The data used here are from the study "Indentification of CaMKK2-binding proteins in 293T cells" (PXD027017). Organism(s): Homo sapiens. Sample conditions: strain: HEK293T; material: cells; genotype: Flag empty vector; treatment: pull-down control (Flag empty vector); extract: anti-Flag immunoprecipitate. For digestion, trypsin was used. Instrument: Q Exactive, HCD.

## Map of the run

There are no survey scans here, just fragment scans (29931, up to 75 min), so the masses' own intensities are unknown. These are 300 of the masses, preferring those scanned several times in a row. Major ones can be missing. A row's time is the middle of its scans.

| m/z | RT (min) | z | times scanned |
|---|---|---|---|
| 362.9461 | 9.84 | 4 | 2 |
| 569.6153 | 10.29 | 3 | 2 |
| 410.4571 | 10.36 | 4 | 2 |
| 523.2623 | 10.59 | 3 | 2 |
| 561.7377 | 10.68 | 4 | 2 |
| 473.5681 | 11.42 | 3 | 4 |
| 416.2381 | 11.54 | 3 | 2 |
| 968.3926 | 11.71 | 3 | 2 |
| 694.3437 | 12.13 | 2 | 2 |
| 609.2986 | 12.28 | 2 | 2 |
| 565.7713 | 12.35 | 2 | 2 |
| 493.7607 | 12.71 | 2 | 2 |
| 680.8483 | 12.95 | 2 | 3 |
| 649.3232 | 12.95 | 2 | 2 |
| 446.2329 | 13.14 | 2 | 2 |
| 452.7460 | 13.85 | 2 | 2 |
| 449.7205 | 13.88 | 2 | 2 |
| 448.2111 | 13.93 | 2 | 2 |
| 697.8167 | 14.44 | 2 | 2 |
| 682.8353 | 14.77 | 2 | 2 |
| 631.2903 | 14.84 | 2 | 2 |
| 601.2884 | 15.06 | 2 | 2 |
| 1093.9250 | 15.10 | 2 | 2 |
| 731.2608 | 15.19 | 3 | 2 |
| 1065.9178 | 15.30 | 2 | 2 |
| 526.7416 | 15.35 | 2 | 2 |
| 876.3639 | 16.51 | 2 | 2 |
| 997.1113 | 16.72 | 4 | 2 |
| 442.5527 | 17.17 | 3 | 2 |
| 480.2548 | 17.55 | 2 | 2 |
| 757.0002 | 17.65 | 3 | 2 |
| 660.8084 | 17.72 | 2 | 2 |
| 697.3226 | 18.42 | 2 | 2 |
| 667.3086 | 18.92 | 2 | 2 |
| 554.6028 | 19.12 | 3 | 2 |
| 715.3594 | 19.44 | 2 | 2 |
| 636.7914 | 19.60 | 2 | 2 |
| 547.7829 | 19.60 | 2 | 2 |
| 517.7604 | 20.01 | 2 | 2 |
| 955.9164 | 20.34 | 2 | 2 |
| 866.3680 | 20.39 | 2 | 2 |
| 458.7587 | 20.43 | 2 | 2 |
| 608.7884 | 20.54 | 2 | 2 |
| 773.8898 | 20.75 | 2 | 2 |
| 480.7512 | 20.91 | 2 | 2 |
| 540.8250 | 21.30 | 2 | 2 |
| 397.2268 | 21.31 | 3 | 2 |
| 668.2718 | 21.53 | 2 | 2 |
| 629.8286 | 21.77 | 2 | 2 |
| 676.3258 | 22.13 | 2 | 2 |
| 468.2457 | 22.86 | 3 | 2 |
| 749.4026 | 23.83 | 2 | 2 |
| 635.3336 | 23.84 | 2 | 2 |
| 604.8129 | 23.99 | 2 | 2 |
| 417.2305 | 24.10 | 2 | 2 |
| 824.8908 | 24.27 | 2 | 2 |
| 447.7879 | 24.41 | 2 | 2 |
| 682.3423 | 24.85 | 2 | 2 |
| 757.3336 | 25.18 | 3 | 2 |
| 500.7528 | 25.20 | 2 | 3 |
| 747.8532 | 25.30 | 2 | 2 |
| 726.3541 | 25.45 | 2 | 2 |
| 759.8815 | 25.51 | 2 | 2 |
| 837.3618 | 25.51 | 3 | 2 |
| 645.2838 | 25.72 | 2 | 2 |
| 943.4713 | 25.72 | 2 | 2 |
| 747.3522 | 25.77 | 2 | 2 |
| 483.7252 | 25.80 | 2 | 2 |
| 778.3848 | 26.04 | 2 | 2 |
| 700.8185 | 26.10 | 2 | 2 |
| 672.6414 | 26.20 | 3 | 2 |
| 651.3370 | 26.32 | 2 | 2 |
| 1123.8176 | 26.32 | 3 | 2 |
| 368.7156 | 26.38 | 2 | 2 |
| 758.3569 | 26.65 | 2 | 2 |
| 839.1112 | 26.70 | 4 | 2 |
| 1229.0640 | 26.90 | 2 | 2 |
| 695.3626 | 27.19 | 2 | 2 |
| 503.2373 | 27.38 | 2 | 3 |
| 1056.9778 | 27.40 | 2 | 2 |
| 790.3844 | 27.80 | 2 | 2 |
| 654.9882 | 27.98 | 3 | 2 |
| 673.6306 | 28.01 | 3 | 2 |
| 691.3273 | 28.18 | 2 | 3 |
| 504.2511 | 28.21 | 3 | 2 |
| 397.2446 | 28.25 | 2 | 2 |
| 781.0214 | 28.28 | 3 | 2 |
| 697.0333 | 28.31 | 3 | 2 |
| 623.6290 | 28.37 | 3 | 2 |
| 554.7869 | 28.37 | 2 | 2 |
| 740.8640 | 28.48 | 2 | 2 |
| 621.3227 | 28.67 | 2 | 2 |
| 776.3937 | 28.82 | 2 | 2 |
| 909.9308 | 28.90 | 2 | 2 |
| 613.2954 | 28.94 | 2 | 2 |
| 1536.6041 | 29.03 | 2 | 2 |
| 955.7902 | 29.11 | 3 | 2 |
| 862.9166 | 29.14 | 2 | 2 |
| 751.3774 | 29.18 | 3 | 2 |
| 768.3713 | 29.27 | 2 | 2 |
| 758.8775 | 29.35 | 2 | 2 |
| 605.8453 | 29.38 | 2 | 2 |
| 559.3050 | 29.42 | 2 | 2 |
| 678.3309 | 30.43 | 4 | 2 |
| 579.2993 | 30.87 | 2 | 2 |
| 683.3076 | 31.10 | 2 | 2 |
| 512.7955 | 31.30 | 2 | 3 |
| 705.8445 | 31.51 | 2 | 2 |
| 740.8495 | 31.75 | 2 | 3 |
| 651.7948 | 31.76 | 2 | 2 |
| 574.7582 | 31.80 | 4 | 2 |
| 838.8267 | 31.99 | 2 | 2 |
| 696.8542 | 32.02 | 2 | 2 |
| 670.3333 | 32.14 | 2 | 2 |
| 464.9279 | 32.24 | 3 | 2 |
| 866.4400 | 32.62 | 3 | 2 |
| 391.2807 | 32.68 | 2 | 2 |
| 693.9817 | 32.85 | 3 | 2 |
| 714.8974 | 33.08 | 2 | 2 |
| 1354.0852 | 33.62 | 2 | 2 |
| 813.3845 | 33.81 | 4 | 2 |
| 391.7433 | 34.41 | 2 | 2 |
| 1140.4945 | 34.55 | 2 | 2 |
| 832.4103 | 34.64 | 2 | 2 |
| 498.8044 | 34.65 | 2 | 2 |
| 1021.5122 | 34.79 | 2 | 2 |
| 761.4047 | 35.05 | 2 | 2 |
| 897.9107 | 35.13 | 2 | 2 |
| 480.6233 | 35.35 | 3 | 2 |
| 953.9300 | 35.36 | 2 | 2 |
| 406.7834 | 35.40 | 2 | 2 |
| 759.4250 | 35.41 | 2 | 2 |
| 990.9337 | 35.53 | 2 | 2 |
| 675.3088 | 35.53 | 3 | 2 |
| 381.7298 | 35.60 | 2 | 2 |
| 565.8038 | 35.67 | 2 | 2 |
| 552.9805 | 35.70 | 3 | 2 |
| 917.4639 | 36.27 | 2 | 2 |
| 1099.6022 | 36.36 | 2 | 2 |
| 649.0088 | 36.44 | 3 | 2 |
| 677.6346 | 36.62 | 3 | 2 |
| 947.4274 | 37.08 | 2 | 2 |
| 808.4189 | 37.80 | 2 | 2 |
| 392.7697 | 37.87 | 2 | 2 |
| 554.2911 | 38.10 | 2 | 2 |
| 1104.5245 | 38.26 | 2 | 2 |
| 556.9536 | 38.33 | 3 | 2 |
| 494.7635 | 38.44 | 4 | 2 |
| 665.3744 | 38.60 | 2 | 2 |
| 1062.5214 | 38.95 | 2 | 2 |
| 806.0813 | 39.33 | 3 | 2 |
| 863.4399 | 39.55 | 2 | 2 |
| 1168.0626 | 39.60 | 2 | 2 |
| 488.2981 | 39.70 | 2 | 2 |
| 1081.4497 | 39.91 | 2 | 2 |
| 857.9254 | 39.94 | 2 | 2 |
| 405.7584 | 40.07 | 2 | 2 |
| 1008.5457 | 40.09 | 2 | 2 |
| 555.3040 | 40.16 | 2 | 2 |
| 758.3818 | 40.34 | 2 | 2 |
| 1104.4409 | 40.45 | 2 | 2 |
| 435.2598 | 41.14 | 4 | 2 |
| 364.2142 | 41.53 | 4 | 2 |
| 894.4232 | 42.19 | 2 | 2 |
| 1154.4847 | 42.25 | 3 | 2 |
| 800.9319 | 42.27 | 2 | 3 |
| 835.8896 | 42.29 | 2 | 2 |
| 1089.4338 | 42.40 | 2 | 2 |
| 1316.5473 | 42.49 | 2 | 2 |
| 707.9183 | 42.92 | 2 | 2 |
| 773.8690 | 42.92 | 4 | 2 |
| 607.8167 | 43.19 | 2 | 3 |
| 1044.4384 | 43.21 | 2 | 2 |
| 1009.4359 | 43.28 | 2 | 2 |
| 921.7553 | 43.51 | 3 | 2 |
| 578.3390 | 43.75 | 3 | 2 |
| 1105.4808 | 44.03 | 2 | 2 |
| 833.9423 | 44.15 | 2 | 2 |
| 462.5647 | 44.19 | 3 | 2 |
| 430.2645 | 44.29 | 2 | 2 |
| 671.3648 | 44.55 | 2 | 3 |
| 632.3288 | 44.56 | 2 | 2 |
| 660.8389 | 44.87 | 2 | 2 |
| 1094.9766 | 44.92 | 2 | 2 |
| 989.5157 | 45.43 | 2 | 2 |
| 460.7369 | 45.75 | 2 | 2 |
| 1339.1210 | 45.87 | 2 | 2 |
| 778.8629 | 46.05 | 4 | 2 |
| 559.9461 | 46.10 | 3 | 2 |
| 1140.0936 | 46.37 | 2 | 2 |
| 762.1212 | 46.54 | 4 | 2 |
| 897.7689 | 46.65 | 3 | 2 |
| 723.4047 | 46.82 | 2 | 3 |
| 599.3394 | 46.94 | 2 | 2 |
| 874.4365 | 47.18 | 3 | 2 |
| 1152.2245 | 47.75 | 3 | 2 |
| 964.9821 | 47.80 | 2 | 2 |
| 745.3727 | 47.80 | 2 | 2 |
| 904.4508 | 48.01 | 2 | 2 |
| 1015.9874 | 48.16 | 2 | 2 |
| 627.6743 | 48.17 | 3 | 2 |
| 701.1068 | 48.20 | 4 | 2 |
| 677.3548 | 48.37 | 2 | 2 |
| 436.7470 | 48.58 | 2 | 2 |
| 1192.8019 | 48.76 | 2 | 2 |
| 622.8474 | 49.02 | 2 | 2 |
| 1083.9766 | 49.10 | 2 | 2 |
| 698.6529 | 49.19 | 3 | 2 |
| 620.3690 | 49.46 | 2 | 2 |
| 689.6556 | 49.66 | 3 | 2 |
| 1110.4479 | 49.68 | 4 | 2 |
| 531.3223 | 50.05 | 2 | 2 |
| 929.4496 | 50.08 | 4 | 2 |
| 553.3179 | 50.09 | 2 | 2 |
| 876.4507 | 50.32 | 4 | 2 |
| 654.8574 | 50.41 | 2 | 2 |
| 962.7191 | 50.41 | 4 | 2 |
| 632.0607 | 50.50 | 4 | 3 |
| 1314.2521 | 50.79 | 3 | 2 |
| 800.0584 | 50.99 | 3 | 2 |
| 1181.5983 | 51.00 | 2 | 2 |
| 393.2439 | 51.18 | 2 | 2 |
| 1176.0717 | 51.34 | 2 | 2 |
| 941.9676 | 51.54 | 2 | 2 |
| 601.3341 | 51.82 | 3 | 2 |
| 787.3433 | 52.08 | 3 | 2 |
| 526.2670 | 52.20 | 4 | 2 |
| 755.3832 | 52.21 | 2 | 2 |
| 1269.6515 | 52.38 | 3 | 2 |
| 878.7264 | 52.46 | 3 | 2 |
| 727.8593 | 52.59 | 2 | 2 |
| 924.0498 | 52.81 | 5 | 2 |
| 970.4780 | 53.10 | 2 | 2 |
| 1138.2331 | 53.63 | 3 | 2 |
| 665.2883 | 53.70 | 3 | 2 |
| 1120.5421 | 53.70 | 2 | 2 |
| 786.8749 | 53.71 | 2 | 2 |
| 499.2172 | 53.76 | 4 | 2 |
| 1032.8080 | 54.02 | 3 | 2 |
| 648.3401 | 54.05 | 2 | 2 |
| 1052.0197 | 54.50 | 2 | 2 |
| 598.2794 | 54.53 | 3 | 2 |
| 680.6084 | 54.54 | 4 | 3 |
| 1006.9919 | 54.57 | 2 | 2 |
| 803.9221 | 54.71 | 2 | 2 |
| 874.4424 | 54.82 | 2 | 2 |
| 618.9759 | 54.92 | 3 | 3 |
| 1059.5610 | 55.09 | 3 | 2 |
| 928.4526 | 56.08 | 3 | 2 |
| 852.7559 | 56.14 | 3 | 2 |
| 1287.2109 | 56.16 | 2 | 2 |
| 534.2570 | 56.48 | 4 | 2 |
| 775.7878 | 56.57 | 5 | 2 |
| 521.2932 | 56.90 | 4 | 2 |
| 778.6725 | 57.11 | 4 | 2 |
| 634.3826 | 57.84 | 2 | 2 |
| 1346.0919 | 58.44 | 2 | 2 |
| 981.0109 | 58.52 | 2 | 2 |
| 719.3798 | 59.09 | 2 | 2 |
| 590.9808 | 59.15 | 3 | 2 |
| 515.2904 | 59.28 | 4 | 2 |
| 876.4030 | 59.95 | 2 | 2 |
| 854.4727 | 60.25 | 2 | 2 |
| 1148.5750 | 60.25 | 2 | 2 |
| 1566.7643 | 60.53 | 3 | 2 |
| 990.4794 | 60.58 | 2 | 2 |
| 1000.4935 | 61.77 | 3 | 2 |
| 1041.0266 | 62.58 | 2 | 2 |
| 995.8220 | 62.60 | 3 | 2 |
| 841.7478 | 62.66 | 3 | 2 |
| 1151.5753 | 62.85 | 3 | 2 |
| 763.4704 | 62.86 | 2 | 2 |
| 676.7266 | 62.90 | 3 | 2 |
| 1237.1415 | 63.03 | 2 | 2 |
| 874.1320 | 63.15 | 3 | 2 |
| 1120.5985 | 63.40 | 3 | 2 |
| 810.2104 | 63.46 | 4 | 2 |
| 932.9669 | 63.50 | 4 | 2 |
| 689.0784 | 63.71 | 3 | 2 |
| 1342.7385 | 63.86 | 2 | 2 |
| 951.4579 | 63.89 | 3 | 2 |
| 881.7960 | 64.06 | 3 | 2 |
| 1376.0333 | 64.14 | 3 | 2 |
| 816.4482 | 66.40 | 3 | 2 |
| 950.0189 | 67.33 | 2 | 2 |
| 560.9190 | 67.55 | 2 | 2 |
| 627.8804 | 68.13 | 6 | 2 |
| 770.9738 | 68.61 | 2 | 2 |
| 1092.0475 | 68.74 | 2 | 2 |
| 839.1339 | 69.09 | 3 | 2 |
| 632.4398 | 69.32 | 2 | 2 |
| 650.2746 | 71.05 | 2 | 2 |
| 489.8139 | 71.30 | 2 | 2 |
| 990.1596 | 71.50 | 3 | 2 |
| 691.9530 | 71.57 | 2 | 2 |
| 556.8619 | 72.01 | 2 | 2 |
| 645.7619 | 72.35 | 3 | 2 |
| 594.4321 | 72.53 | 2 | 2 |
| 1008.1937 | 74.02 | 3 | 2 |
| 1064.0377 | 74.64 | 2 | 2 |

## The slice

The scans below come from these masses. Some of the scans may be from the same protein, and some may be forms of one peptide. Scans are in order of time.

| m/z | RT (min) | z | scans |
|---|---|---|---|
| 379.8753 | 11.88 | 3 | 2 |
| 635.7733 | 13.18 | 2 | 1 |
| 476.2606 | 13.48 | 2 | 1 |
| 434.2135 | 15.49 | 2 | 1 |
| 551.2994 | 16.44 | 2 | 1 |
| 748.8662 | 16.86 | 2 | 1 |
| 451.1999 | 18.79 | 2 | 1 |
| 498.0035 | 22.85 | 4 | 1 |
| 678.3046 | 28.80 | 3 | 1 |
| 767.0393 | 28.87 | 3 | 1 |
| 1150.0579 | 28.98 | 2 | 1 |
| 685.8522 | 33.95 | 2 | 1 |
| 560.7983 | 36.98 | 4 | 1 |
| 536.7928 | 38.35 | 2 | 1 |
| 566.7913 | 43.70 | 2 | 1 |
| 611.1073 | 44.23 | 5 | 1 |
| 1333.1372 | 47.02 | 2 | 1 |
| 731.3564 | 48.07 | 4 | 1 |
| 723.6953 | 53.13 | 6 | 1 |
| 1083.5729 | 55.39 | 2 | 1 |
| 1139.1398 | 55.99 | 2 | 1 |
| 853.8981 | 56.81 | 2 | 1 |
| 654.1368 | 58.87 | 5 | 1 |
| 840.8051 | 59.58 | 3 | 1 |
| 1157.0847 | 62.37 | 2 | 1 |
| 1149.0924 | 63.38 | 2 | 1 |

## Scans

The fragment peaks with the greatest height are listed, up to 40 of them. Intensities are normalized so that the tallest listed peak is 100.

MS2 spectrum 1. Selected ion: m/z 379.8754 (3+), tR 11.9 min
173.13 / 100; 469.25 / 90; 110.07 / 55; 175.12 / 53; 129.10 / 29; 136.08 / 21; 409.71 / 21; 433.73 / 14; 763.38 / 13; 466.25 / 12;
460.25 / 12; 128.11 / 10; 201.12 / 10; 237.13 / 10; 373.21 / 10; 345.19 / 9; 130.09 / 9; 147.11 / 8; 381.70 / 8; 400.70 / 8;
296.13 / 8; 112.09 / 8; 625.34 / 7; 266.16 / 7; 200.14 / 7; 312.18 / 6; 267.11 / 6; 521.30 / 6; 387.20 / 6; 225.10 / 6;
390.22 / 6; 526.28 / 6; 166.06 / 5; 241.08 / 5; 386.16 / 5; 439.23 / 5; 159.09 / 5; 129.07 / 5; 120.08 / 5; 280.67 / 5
ID: SIASHVRPDR (prob. 0.99)
From: ATP-dependent RNA helicase DDX42 (DDX42, Q86XP3)
Peak identities: Imm-H 110.07, Imm-R-NH3 112.09, a2 173.13, y1 175.12, b2 201.12, internal SH 225.10, internal HV 237.13, internal ASH 296.13, y6-NH3(2+) 381.70, y3 387.20, y6(2+) 390.22, y7(2+) 433.73, y8-H2O(2+) 460.25, y8(2+) 469.25, y4-NH3 526.28, y5-NH3 625.34

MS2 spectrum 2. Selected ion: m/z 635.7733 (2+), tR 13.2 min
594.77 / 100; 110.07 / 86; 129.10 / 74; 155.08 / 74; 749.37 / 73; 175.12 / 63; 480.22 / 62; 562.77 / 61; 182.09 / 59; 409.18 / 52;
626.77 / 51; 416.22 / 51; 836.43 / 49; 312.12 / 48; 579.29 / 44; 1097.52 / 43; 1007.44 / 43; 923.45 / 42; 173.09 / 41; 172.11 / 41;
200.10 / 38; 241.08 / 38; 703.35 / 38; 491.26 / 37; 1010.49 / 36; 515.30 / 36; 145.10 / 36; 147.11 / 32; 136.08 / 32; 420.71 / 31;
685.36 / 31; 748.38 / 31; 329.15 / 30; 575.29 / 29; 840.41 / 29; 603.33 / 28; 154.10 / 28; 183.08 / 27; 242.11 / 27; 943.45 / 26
ID: QAEESM[Oxidation]VASM[Oxidation]R (prob. 0.99)
From: ADP-ribosylation factor GTPase-activating protein 2 (ARFGAP2, Q8N6H7)
Peak identities: a2 172.11, y1 175.12, b2-H2O 182.09, b2-NH3 183.08, b2 200.10, b3-NH3 312.12, b3 329.15, y3 409.18, y4-CH4SO 416.22, y4 480.22, y5-CH4SO 515.30, y5 579.29, precursor-H2O(2+) 626.77, y9-CH4SO 1007.44

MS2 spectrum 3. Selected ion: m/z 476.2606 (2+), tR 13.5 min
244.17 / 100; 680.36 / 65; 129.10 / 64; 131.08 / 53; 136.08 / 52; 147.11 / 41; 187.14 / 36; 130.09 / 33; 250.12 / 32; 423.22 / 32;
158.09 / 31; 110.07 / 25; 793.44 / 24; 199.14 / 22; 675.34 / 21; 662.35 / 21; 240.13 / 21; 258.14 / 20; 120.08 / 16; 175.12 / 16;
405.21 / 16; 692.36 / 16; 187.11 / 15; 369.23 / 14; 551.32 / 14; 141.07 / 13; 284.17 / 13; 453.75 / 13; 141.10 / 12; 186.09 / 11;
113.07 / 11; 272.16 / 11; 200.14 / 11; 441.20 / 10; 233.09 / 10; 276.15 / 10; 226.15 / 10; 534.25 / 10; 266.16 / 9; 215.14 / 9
ID: KEFIETGK (prob. 0.90)
From: ATP-binding cassette sub-family C member 2 (ABCC2, Q92887)
Peak identities: Imm-F 120.08, y1-H2O 129.10, y1-NH3 130.09, y1 147.11, y2-NH3 187.11, b2-H2O 240.13, b2 258.14, b3 405.21

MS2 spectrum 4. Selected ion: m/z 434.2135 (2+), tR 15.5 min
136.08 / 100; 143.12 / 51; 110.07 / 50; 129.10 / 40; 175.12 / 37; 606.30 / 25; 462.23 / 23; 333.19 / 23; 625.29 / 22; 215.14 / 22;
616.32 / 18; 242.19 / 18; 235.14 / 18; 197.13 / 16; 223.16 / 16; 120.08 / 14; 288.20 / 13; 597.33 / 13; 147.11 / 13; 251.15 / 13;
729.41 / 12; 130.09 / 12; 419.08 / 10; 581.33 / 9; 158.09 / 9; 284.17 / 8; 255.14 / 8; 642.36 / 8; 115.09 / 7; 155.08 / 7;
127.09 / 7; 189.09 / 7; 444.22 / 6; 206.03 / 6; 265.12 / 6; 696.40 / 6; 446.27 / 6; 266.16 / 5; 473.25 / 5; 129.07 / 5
ID: ELYESAR (prob. 0.98)
From: Dual specificity protein phosphatase 9 (DUSP9, Q99956)
Peak identities: Imm-Y 136.08, y1-NH3 158.09, y1 175.12, a2 215.14, y3 333.19, y4-H2O 444.22, y4 462.23, y5 625.29

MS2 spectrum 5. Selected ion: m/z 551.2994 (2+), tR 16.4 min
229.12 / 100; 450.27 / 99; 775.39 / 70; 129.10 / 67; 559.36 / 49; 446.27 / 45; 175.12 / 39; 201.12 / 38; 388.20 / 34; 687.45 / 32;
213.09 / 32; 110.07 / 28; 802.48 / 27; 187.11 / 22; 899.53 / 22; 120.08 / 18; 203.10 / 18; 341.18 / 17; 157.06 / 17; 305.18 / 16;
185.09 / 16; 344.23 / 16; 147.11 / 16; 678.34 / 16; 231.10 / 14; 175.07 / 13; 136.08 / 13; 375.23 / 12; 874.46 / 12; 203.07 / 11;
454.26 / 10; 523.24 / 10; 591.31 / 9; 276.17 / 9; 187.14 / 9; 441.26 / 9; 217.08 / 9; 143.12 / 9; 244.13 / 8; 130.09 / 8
ID: SDPDKLATVR (prob. 0.99)
From: Tryptophan--tRNA ligase, mitochondrial (WARS2, Q9UGM6)
Peak identities: a2 175.07, y1 175.12, b2 203.07, internal PDK 341.18, y6(2+) 344.23, y3 375.23, y8-H2O(2+) 441.26, y4 446.27, y8(2+) 450.27, y5 559.36, y6 687.45, y7 802.48, y8 899.53

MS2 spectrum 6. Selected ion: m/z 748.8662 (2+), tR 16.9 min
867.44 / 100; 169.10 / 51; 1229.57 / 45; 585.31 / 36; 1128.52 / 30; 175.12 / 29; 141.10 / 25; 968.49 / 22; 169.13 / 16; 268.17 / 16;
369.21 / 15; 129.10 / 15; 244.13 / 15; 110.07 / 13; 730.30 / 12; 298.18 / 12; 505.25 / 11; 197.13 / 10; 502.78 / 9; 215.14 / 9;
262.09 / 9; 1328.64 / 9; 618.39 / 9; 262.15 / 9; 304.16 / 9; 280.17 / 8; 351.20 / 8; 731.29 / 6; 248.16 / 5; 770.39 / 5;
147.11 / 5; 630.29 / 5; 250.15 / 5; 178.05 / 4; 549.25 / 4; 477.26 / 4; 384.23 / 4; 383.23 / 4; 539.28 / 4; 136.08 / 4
ID: APVTC[Carbamidomethyl]TPGQPGQQR (prob. 0.99)
From: Mitochondrial ribosome-associated GTPase 2 (MTG2, Q9H4K7)
Peak identities: a2 141.10, b2 169.10, internal PV-CO 169.13, y1 175.12, internal PV 197.13, b3-H2O 250.15, internal TC[Carbamidomethyl] 262.09, b3 268.17, internal PVT-H2O 280.17, internal PVT 298.18, b4-H2O 351.20, b4 369.21, y5 585.31, b6 630.29, y7 770.39, y8 867.44, y9 968.49, y10 1128.52, y11 1229.57, y12 1328.64

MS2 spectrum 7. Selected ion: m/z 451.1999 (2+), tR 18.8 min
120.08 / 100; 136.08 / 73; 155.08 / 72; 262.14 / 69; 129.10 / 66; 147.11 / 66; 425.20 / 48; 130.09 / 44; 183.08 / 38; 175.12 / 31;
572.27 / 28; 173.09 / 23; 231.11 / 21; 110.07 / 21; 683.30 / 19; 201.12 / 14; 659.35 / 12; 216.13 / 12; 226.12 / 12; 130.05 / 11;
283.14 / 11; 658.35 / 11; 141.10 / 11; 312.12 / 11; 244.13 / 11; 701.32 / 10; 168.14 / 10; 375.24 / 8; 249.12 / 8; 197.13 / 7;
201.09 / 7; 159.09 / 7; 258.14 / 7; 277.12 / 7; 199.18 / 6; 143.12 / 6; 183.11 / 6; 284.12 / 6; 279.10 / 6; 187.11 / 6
ID: EAEFYDK (prob. 0.99)
From: Zinc finger FYVE domain-containing protein 21 (ZFYVE21, Q9BQ24)
Peak identities: Imm-F 120.08, y1-H2O 129.10, y1-NH3 130.09, Imm-Y 136.08, y1 147.11, a2 173.09, b2-H2O 183.08, b2 201.09, y2-H2O 244.13, internal EF-CO 249.12, y2 262.14, internal EF 277.12, internal YD 279.10, b3-H2O 312.12, y3 425.20, y4 572.27, y5-H2O 683.30, y5 701.32

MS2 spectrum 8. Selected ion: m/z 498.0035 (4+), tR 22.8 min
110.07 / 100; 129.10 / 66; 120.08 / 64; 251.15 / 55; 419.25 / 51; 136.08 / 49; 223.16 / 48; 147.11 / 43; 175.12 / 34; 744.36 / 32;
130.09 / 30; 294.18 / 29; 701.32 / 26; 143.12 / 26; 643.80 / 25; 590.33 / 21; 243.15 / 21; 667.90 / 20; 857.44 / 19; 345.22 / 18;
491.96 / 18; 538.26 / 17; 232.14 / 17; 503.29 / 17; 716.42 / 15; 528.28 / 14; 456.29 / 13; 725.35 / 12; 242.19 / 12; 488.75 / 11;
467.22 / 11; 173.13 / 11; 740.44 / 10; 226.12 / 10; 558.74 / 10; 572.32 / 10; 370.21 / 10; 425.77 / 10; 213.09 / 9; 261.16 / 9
ID: GPSHSGNPSHGTLGLSGTLGR (prob. 0.90)
From: Proline and serine-rich protein 1 (PROSER1, Q86XN7)
Peak identities: Imm-H 110.07, y1 175.12, y2 232.14, y5-H2O(2+) 243.15, y3 345.22, y5 503.29, b12(2+) 558.74, y6-H2O 572.32, y6 590.33, b14(2+) 643.80

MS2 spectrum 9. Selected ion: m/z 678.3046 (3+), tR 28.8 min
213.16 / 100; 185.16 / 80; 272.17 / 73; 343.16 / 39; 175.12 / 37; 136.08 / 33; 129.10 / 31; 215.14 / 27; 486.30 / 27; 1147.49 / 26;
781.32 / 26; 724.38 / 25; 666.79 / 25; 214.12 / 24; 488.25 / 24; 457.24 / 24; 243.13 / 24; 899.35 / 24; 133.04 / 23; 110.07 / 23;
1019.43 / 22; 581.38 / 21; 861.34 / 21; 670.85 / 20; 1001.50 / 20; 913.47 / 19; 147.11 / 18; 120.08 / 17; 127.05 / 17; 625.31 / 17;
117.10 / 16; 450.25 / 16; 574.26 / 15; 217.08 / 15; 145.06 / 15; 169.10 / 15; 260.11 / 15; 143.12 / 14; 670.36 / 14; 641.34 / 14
ID: VLVC[Carbamidomethyl]GGN[Deamidated]GGAGASC[Carbamidomethyl]FHSEPR (prob. 0.95)
From: Mitochondrial ribosome-associated GTPase 2 (MTG2, Q9H4K7)
Peak identities: Imm-H 110.07, Imm-F 120.08, Imm-C(cam) 133.04, y1 175.12, a2 185.16, b2 213.16, internal SE 217.08, internal VC[Carbamidomethyl] 260.11, y2 272.17, y4 488.25, y10(2+) 574.26, y5 625.31, y13(2+) 666.79, y16(2+) 781.32, y17(2+) 861.34, y8 1019.43, y10 1147.49

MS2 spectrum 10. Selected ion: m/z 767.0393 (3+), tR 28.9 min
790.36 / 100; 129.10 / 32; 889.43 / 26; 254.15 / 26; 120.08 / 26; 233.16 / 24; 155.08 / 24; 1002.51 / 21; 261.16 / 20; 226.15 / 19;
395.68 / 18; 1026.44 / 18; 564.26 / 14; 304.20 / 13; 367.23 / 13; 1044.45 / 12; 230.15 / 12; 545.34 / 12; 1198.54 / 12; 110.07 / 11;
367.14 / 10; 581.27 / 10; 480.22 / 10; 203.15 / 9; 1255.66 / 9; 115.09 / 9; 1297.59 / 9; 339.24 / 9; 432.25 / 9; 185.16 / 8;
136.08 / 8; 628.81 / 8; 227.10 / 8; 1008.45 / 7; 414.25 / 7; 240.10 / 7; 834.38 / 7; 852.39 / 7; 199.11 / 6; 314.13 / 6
ID: NDHLTSTTSSPGVIVPESSENK (prob. 0.90)
From: Geminin (GMNN, O75496)
Peak identities: Imm-H 110.07, y1-H2O 129.10, internal PG 155.08, internal PE-CO 199.11, internal PE 227.10, internal PGV 254.15, y2 261.16, internal PES 314.13, b3 367.14, internal PGVI 367.23, y7(2+) 395.68, b4 480.22, y5 564.26, b5 581.27, y7 790.36, b8-H2O 852.39, y8 889.43, y9 1002.51, b10-H2O 1026.44, b10 1044.45, b12 1198.54, y12 1255.66, b13 1297.59

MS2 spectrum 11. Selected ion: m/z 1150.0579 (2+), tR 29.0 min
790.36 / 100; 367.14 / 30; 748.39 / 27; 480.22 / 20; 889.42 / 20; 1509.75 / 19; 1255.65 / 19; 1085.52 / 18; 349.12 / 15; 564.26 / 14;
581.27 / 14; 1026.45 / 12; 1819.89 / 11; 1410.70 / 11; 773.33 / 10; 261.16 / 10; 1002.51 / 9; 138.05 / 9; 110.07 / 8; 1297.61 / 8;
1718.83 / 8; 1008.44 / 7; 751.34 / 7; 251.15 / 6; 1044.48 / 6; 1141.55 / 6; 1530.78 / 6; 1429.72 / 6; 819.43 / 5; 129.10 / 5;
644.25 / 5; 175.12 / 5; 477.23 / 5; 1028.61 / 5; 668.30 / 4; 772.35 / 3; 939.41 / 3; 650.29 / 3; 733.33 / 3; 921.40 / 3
The same neutral mass as scan 10, at another charge and at about the same time. Shared peaks include that scan's b5, b13, y2, y5, y7, y8, y9 and y12.
ID: NDHLTSTTSSPGVIVPESSENK (prob. 0.99)
From: Geminin (GMNN, O75496)
Peak identities: Imm-H 110.07, y1-H2O 129.10, internal HL 251.15, y2 261.16, b3-H2O 349.12, b3 367.14, y4 477.23, b4 480.22, y5 564.26, b5 581.27, internal PESSEN 644.25, b6-H2O 650.29, b6 668.30, b7-H2O 751.34, y7-H2O 772.35, y7-NH3 773.33, y7 790.36, y8 889.42, b9-H2O 939.41, y9 1002.51, b10-H2O 1026.45, precursor-NH3(2+) 1141.55, y12 1255.65, b13 1297.61, b14 1410.70, y14 1429.72, b15 1509.75, y15 1530.78, y17 1718.83, y18 1819.89

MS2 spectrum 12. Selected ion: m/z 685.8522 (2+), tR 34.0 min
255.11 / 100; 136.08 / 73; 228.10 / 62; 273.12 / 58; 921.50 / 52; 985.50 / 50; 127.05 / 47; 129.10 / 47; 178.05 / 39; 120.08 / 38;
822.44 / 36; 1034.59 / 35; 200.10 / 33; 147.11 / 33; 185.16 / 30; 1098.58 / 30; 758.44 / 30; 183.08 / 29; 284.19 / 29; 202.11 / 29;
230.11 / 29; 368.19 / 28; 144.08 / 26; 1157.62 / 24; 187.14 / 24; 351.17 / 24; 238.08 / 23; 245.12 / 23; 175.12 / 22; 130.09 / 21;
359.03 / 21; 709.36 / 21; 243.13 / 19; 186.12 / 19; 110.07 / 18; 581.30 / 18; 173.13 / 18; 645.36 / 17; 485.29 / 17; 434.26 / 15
ID: [Carbamidomethyl]-NTLYLQM[Oxidation]SSLK (prob. 0.65)
Peak identities: y1-H2O 129.10, y1-NH3 130.09, Imm-Y 136.08, a1 144.08, y1 147.11, a2 245.12, b2-H2O 255.11, b2 273.12, b3-H2O 368.19, y4 434.26, y5 581.30, y6-CH4SO 645.36, y6 709.36, y7-CH4SO 758.44, y7 822.44, y8-CH4SO 921.50, y8 985.50, y9-CH4SO 1034.59, y9 1098.58

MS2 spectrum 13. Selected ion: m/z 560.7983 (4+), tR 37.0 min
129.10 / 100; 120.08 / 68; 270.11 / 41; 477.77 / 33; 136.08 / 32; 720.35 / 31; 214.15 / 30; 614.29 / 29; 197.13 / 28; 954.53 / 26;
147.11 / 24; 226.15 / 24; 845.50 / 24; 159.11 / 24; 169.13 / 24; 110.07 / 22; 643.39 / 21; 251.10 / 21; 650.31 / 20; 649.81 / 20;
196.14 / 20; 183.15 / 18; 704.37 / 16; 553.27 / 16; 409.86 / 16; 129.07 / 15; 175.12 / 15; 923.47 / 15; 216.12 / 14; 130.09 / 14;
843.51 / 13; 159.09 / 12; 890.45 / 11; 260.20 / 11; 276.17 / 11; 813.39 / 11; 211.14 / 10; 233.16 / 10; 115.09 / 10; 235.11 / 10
ID: SQSHLPYFTPKPPQDSAVIK (prob. 0.90)
From: Pleckstrin homology domain-containing family A member 1 (PLEKHA1, Q9HB21)
Peak identities: Imm-H 110.07, Imm-F 120.08, y1-H2O 129.10, y1-NH3 130.09, Imm-Y 136.08, y1 147.11, y2 260.20, y9(2+) 477.77, b5 553.27, b7 813.39, y9 954.53

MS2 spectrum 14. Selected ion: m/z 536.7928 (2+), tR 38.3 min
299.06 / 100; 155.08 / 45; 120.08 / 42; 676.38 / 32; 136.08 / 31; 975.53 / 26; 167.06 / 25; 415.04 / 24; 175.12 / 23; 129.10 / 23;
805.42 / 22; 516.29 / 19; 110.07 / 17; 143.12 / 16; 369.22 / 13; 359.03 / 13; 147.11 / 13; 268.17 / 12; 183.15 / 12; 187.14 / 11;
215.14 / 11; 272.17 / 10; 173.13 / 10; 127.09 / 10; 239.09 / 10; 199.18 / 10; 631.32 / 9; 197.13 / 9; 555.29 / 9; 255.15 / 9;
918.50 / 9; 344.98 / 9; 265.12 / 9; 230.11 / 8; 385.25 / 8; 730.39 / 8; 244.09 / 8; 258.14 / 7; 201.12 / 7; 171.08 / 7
ID: ITQVDFPPR (prob. 0.99)
From: Cytoplasmic dynein 1 intermediate chain 2 (DYNC1I2, Q13409)
Peak identities: Imm-F 120.08, y1 175.12, a2 187.14, b2-H2O 197.13, b2 215.14, y2-NH3 255.15, y2 272.17, y3 369.22, y4 516.29, y5 631.32, y6 730.39
Probably co-isolated: PGLEGYALPR/2 at m/z 536.79, with b2 155.08, b3 268.17, y3 385.25, y6 676.38, y7 805.42, y8 918.50, y9 975.53

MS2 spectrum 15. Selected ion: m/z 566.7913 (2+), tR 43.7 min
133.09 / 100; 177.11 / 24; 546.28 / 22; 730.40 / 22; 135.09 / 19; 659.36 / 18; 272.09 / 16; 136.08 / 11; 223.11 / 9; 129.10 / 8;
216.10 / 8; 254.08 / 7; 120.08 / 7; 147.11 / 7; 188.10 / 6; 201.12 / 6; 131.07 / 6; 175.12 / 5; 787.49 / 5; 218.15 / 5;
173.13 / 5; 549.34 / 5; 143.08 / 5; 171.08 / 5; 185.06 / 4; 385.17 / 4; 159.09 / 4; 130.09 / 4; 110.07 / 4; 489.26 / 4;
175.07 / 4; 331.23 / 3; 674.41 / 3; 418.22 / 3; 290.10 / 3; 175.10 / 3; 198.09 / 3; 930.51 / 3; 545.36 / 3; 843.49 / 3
ID: DSSLALGAGWR (prob. 0.99)
From: Translation factor GUF1, mitochondrial (GUF1, Q8N442)
Peak identities: Imm-W 159.09, a2 175.07, y1 175.12, b2-H2O 185.06, b3-H2O 272.09, b3 290.10, b4-H2O 385.17, y3 418.22, y4 489.26, y5 546.28, y6 659.36, y7 730.40, y8 843.49, y9 930.51
Probably co-isolated: NTELETLLAK/2 at m/z 566.32, with y1 147.11, b2 216.10, y2 218.15, y3 331.23, y5 545.36, y6 674.41, y7 787.49

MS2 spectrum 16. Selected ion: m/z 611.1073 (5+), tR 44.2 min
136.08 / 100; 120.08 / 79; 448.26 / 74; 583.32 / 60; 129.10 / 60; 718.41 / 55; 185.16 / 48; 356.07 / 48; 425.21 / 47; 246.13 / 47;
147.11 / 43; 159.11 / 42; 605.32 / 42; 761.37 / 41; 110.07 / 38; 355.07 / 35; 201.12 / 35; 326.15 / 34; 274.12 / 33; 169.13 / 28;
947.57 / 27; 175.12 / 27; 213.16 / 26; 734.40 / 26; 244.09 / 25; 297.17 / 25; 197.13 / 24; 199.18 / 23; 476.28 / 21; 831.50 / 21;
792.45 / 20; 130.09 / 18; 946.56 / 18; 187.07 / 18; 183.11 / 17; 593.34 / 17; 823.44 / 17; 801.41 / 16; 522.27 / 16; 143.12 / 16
ID: STHVPVGEDQVQHM[Oxidation]ELVQDLAQGFNKK picked at isotope +1 (prob. 0.60)
From: Tryptophan--tRNA ligase, mitochondrial (WARS2, Q9UGM6), if the peptide is right
Peak identities: Imm-H 110.07, Imm-F 120.08, y1-H2O 129.10, y1-NH3 130.09, y1 147.11, y5(2+) 297.17, b3 326.15, b4 425.21, b5 522.27, y5 593.34, y7 792.45

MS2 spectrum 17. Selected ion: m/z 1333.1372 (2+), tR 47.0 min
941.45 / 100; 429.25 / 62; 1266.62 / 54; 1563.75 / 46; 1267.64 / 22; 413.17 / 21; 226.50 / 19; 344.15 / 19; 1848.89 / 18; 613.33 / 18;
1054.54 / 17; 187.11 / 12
ID: LSVDEVSSPSTPEAPDIPAC[Carbamidomethyl]PSPGQK (prob. 0.90)
From: DNA replication factor Cdt1 (CDT1, Q9H211)
Peak identities: internal SV 187.11, internal VDE 344.15, internal EAPD 413.17, y4 429.25, y6 613.33, y9 941.45, y10 1054.54, y12 1266.62, y15 1563.75, y18 1848.89

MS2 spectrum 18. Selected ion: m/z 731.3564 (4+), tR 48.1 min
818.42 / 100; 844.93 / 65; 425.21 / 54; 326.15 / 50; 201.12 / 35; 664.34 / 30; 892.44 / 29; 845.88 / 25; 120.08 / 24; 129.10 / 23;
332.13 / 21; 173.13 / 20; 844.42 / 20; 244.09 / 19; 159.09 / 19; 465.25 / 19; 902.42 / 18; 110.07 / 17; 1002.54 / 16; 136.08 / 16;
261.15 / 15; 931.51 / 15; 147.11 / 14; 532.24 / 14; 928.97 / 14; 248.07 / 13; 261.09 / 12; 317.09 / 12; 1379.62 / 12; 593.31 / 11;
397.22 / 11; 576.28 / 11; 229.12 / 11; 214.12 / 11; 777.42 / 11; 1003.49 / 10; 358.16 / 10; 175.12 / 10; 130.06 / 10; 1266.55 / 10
ID: STHVPVGEDQVQHM[Oxidation]ELVQDLAQGFNK (prob. 0.90)
From: Tryptophan--tRNA ligase, mitochondrial (WARS2, Q9UGM6)
Peak identities: Imm-H 110.07, Imm-F 120.08, y1-H2O 129.10, y1 147.11, internal DL-CO 201.12, internal DL 229.12, internal DQ 244.09, y2 261.15, b3 326.15, a4 397.22, b4 425.21, y4 465.25, y5-NH3 576.28, y5 593.31, y6 664.34, y7 777.42, b15(2+) 845.88, y8 892.44, b16(2+) 902.42, y9-NH3 1003.49

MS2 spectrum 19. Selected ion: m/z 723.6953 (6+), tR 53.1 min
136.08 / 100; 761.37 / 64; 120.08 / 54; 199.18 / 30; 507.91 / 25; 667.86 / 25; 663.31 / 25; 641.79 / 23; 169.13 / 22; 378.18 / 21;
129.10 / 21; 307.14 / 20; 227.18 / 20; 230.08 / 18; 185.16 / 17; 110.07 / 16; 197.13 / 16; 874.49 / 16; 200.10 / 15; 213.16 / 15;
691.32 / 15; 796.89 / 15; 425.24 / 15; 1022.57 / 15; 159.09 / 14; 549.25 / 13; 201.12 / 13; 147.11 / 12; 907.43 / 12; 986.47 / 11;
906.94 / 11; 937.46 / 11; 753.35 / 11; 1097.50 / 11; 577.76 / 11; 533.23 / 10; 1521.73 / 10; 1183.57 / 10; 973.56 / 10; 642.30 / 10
ID: no confident match

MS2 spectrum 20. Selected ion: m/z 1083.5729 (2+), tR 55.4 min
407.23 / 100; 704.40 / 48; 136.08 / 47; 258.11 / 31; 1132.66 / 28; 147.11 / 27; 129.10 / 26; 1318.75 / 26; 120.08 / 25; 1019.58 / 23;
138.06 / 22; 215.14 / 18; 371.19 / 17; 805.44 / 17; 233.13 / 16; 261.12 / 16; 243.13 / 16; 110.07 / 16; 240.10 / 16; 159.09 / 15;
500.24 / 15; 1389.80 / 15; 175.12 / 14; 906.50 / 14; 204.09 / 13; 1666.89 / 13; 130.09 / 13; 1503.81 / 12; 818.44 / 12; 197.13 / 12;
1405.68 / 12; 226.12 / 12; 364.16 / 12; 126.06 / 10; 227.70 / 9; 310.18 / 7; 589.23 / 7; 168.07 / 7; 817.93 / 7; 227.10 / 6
ID: LEQEYNASVILTTPTVPYK (prob. 0.99)
From: Translation factor GUF1, mitochondrial (GUF1, Q8N442)
Peak identities: y1-H2O 129.10, y1-NH3 130.09, Imm-Y 136.08, y1 147.11, internal VP 197.13, a2 215.14, internal PY-CO 233.13, internal EQ-H2O 240.10, b2 243.13, internal EQ 258.11, internal PY 261.12, y2 310.18, b3 371.19, y3 407.23, b4 500.24, y6 704.40, y7 805.44, y8 906.50, y9 1019.58, y10 1132.66, y12 1318.75, y13 1389.80, y15 1666.89

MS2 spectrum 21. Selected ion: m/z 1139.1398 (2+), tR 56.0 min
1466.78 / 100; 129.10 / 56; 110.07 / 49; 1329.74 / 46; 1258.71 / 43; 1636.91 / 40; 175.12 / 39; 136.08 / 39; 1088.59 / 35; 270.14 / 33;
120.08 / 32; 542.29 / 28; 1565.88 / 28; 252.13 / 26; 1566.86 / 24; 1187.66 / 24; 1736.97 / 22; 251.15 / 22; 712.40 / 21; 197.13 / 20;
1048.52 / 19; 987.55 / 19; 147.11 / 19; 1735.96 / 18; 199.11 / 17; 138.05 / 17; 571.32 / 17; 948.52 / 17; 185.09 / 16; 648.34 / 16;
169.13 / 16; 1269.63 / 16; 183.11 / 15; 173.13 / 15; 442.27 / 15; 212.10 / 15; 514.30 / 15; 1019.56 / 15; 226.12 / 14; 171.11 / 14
ID: AGVSNIVAVHAAVTGLSVEEVVR (prob. 0.90)
From: Tryptophan--tRNA ligase, mitochondrial (WARS2, Q9UGM6)
Peak identities: Imm-H 110.07, internal VA 171.11, y1 175.12, a6 514.30, b6 542.29, b8 712.40, b10 948.52, y9 987.55, b11 1019.56, y10 1088.59, y11 1187.66, y12 1258.71, y13 1329.74, y14 1466.78, y15 1565.88, y16 1636.91, y17 1735.96, y17 isotope 1736.97

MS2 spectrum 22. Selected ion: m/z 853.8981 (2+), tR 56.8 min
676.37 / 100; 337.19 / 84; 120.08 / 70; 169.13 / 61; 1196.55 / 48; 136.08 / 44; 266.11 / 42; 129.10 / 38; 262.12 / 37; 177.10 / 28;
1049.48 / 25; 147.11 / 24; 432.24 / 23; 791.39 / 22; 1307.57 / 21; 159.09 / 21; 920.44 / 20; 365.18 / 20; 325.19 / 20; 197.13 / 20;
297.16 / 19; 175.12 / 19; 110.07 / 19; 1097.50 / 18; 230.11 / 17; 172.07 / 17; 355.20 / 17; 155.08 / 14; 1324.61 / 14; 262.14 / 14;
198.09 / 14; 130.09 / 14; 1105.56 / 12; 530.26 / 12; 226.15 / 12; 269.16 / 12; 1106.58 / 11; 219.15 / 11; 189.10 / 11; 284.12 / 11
ID: EGPVQFEEDPFGLDK (prob. 0.99)
From: SNW domain-containing protein 1 (SNW1, Q13573)
Peak identities: Imm-F 120.08, y1-H2O 129.10, y1-NH3 130.09, y1 147.11, internal GP 155.08, internal PV-CO 169.13, internal PV 197.13, y2 262.14, b3-H2O 266.11, b3 284.12, internal PVQ 325.19, b4-H2O 365.18, y4 432.24, internal PFGLD 530.26, y6 676.37, y7 791.39, y8 920.44, y9 1049.48, y10 1196.55, y11-NH3 1307.57, y11 1324.61

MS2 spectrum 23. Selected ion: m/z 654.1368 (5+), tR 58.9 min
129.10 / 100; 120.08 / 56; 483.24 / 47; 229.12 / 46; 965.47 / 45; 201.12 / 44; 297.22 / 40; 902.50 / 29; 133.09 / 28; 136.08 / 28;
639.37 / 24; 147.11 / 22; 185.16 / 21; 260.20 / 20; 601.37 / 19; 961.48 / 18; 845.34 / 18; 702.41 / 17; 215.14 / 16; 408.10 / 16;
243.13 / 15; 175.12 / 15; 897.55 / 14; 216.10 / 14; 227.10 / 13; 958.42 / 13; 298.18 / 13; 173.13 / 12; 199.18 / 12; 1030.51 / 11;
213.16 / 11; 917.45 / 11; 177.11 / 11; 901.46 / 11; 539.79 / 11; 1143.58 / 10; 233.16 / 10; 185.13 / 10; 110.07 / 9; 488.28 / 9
ID: unassigned

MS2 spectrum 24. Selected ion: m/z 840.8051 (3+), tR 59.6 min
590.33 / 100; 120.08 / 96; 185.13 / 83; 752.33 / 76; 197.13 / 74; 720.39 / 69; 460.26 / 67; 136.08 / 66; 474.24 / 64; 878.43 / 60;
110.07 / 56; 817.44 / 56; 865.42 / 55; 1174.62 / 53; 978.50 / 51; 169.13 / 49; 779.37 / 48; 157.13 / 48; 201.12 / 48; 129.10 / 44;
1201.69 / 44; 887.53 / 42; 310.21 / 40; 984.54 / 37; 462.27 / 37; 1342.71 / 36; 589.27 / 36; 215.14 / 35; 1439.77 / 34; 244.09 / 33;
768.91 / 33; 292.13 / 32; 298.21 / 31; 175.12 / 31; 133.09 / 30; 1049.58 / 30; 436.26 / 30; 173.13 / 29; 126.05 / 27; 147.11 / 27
ID: ALLPGPPLQPPPPAPVLLYDQGGGR (prob. 0.99)
From: Dual specificity protein phosphatase 9 (DUSP9, Q99956)
Peak identities: Imm-Y 136.08, a2 157.13, internal PV-CO 169.13, y1 175.12, b2 185.13, internal PV 197.13, internal DQ 244.09, b3 298.21, internal PVL 310.21, internal PPLQ 436.26, internal PPPPA 460.26, internal PGPPL 462.27, y5 474.24, y6 589.27, internal PGPPLQ 590.33, y14(2+) 720.39, y7 752.33, y15(2+) 768.91, y16(2+) 817.44, y8 865.42, b9 887.53, y9 978.50, y11 1174.62, y13 1342.71, y14 1439.77

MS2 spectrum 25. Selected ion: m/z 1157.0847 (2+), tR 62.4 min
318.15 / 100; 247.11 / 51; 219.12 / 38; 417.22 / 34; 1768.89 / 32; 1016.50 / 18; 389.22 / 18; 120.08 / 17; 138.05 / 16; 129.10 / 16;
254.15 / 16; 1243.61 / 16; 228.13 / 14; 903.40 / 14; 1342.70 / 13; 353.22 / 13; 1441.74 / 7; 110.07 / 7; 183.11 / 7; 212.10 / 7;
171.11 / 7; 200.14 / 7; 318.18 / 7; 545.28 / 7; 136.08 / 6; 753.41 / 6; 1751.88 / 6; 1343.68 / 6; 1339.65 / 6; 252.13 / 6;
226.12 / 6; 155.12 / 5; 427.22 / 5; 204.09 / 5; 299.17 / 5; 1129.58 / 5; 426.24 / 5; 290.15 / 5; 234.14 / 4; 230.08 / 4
ID: M[Oxidation]VAVQPTEVVNILNC[Carbamidomethyl]FTFSK (prob. 0.99)
From: Proline and serine-rich protein 1 (PROSER1, Q86XN7)
Peak identities: Imm-F 120.08, y1-H2O 129.10, internal VA 171.11, b2-CH4SO 183.11, internal VQ-CO 200.14, a2 219.12, internal QP 226.12, internal VQ 228.13, y2 234.14, b2 247.11, b3-CH4SO 254.15, a3 290.15, internal AVQ 299.17, b3 318.15, b4-CH4SO 353.22, a4 389.22, b4 417.22, internal VQPT 426.24, internal PTEV 427.22, b5 545.28, y7 903.40, y8 1016.50, y9 1129.58, y10 1243.61, y11 1342.70, y12 1441.74, y15-NH3 1751.88, y15 1768.89

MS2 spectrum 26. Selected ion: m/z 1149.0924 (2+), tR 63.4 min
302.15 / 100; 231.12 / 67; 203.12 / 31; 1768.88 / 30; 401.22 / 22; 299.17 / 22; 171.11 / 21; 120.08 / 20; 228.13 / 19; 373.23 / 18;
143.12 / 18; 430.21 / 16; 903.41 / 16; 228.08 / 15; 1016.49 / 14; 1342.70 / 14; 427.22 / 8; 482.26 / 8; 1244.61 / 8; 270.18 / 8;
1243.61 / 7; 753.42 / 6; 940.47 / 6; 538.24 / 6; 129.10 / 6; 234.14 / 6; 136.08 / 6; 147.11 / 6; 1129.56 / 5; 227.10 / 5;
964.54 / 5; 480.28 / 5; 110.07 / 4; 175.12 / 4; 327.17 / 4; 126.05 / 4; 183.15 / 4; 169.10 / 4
Against scan 25, the neutral mass is about 15.98 Da lighter. Shared peaks include that scan's y2, y7, y8, y9, y10, y11 and y15.
ID: MVAVQPTEVVNILNC[Carbamidomethyl]FTFSK (prob. 0.99)
From: Proline and serine-rich protein 1 (PROSER1, Q86XN7)
Peak identities: Imm-F 120.08, y1-H2O 129.10, internal VA-CO 143.12, y1 147.11, internal VA 171.11, a2 203.12, internal VQ 228.13, b2 231.12, y2 234.14, internal VAV 270.18, internal AVQ 299.17, b3 302.15, internal QPT 327.17, a4 373.23, b4 401.22, internal PTEV 427.22, y4 482.26, y7 903.41, y16-NH3(2+) 940.47, y8 1016.49, y9 1129.56, y10 1243.61, y10 isotope 1244.61, y11 1342.70, y15 1768.88

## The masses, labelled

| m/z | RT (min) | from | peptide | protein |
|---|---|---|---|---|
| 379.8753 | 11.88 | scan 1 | SIASHVRPDR | DDX42 |
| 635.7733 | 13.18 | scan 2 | QAEESM[Oxidation]VASM[Oxidation]R | ARFGAP2 |
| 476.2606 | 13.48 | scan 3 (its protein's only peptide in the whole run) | KEFIETGK | ABCC2 (rests on one peptide) |
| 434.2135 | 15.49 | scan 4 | ELYESAR | DUSP9 |
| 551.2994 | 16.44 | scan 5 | SDPDKLATVR | WARS2 |
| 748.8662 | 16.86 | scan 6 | APVTC[Carbamidomethyl]TPGQPGQQR | MTG2 |
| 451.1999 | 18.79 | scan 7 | EAEFYDK | ZFYVE21 |
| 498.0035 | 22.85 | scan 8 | GPSHSGNPSHGTLGLSGTLGR | PROSER1 |
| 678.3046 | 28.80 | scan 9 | VLVC[Carbamidomethyl]GGN[Deamidated]GGAGASC[Carbamidomethyl]FHSEPR | MTG2 |
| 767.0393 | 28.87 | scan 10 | NDHLTSTTSSPGVIVPESSENK | GMNN |
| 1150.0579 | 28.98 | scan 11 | NDHLTSTTSSPGVIVPESSENK | GMNN |
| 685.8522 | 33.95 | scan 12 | [Carbamidomethyl]-NTLYLQM[Oxidation]SSLK (uncertain) | - |
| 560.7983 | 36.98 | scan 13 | SQSHLPYFTPKPPQDSAVIK | PLEKHA1 |
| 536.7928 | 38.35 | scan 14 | ITQVDFPPR | DYNC1I2 |
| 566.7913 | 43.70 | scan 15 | DSSLALGAGWR | GUF1 |
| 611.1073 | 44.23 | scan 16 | STHVPVGEDQVQHM[Oxidation]ELVQDLAQGFNKK picked at isotope +1 (uncertain) | WARS2, if the peptide is right |
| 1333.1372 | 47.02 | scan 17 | LSVDEVSSPSTPEAPDIPAC[Carbamidomethyl]PSPGQK | CDT1 |
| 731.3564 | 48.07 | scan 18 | STHVPVGEDQVQHM[Oxidation]ELVQDLAQGFNK | WARS2 |
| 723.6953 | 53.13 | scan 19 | unlabelled | - |
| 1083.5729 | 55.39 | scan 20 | LEQEYNASVILTTPTVPYK | GUF1 |
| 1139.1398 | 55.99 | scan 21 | AGVSNIVAVHAAVTGLSVEEVVR | WARS2 |
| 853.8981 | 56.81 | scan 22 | EGPVQFEEDPFGLDK | SNW1 |
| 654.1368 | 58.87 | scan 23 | unlabelled | - |
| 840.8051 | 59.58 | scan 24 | ALLPGPPLQPPPPAPVLLYDQGGGR | DUSP9 |
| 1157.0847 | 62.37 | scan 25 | M[Oxidation]VAVQPTEVVNILNC[Carbamidomethyl]FTFSK | PROSER1 |
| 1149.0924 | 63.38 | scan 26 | MVAVQPTEVVNILNC[Carbamidomethyl]FTFSK | PROSER1 |

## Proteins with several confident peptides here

- Scans 4 and 24: 2 peptides of Dual specificity protein phosphatase 9 (DUSP9, Q99956). These scans cover residues 31-37 and 63-87 of its 384 residues.
- Scans 5, 18 and 21: 3 peptides of Tryptophan--tRNA ligase, mitochondrial (WARS2, Q9UGM6). These scans cover residues 173-198, 230-239 and 270-292 of its 360 residues. Scan 16 may belong here too.
- Scans 6 and 9: 2 peptides of Mitochondrial ribosome-associated GTPase 2 (MTG2, Q9H4K7). These scans cover residues 78-97 and 202-215 of its 406 residues.
- Scans 8, 25 and 26: 2 peptides of Proline and serine-rich protein 1 (PROSER1, Q86XN7). These scans cover residues 62-81 and 621-641 of its 944 residues.
- Scans 15 and 20: 2 peptides of Translation factor GUF1, mitochondrial (GUF1, Q8N442). These scans cover residues 391-401 and 417-435 of its 669 residues.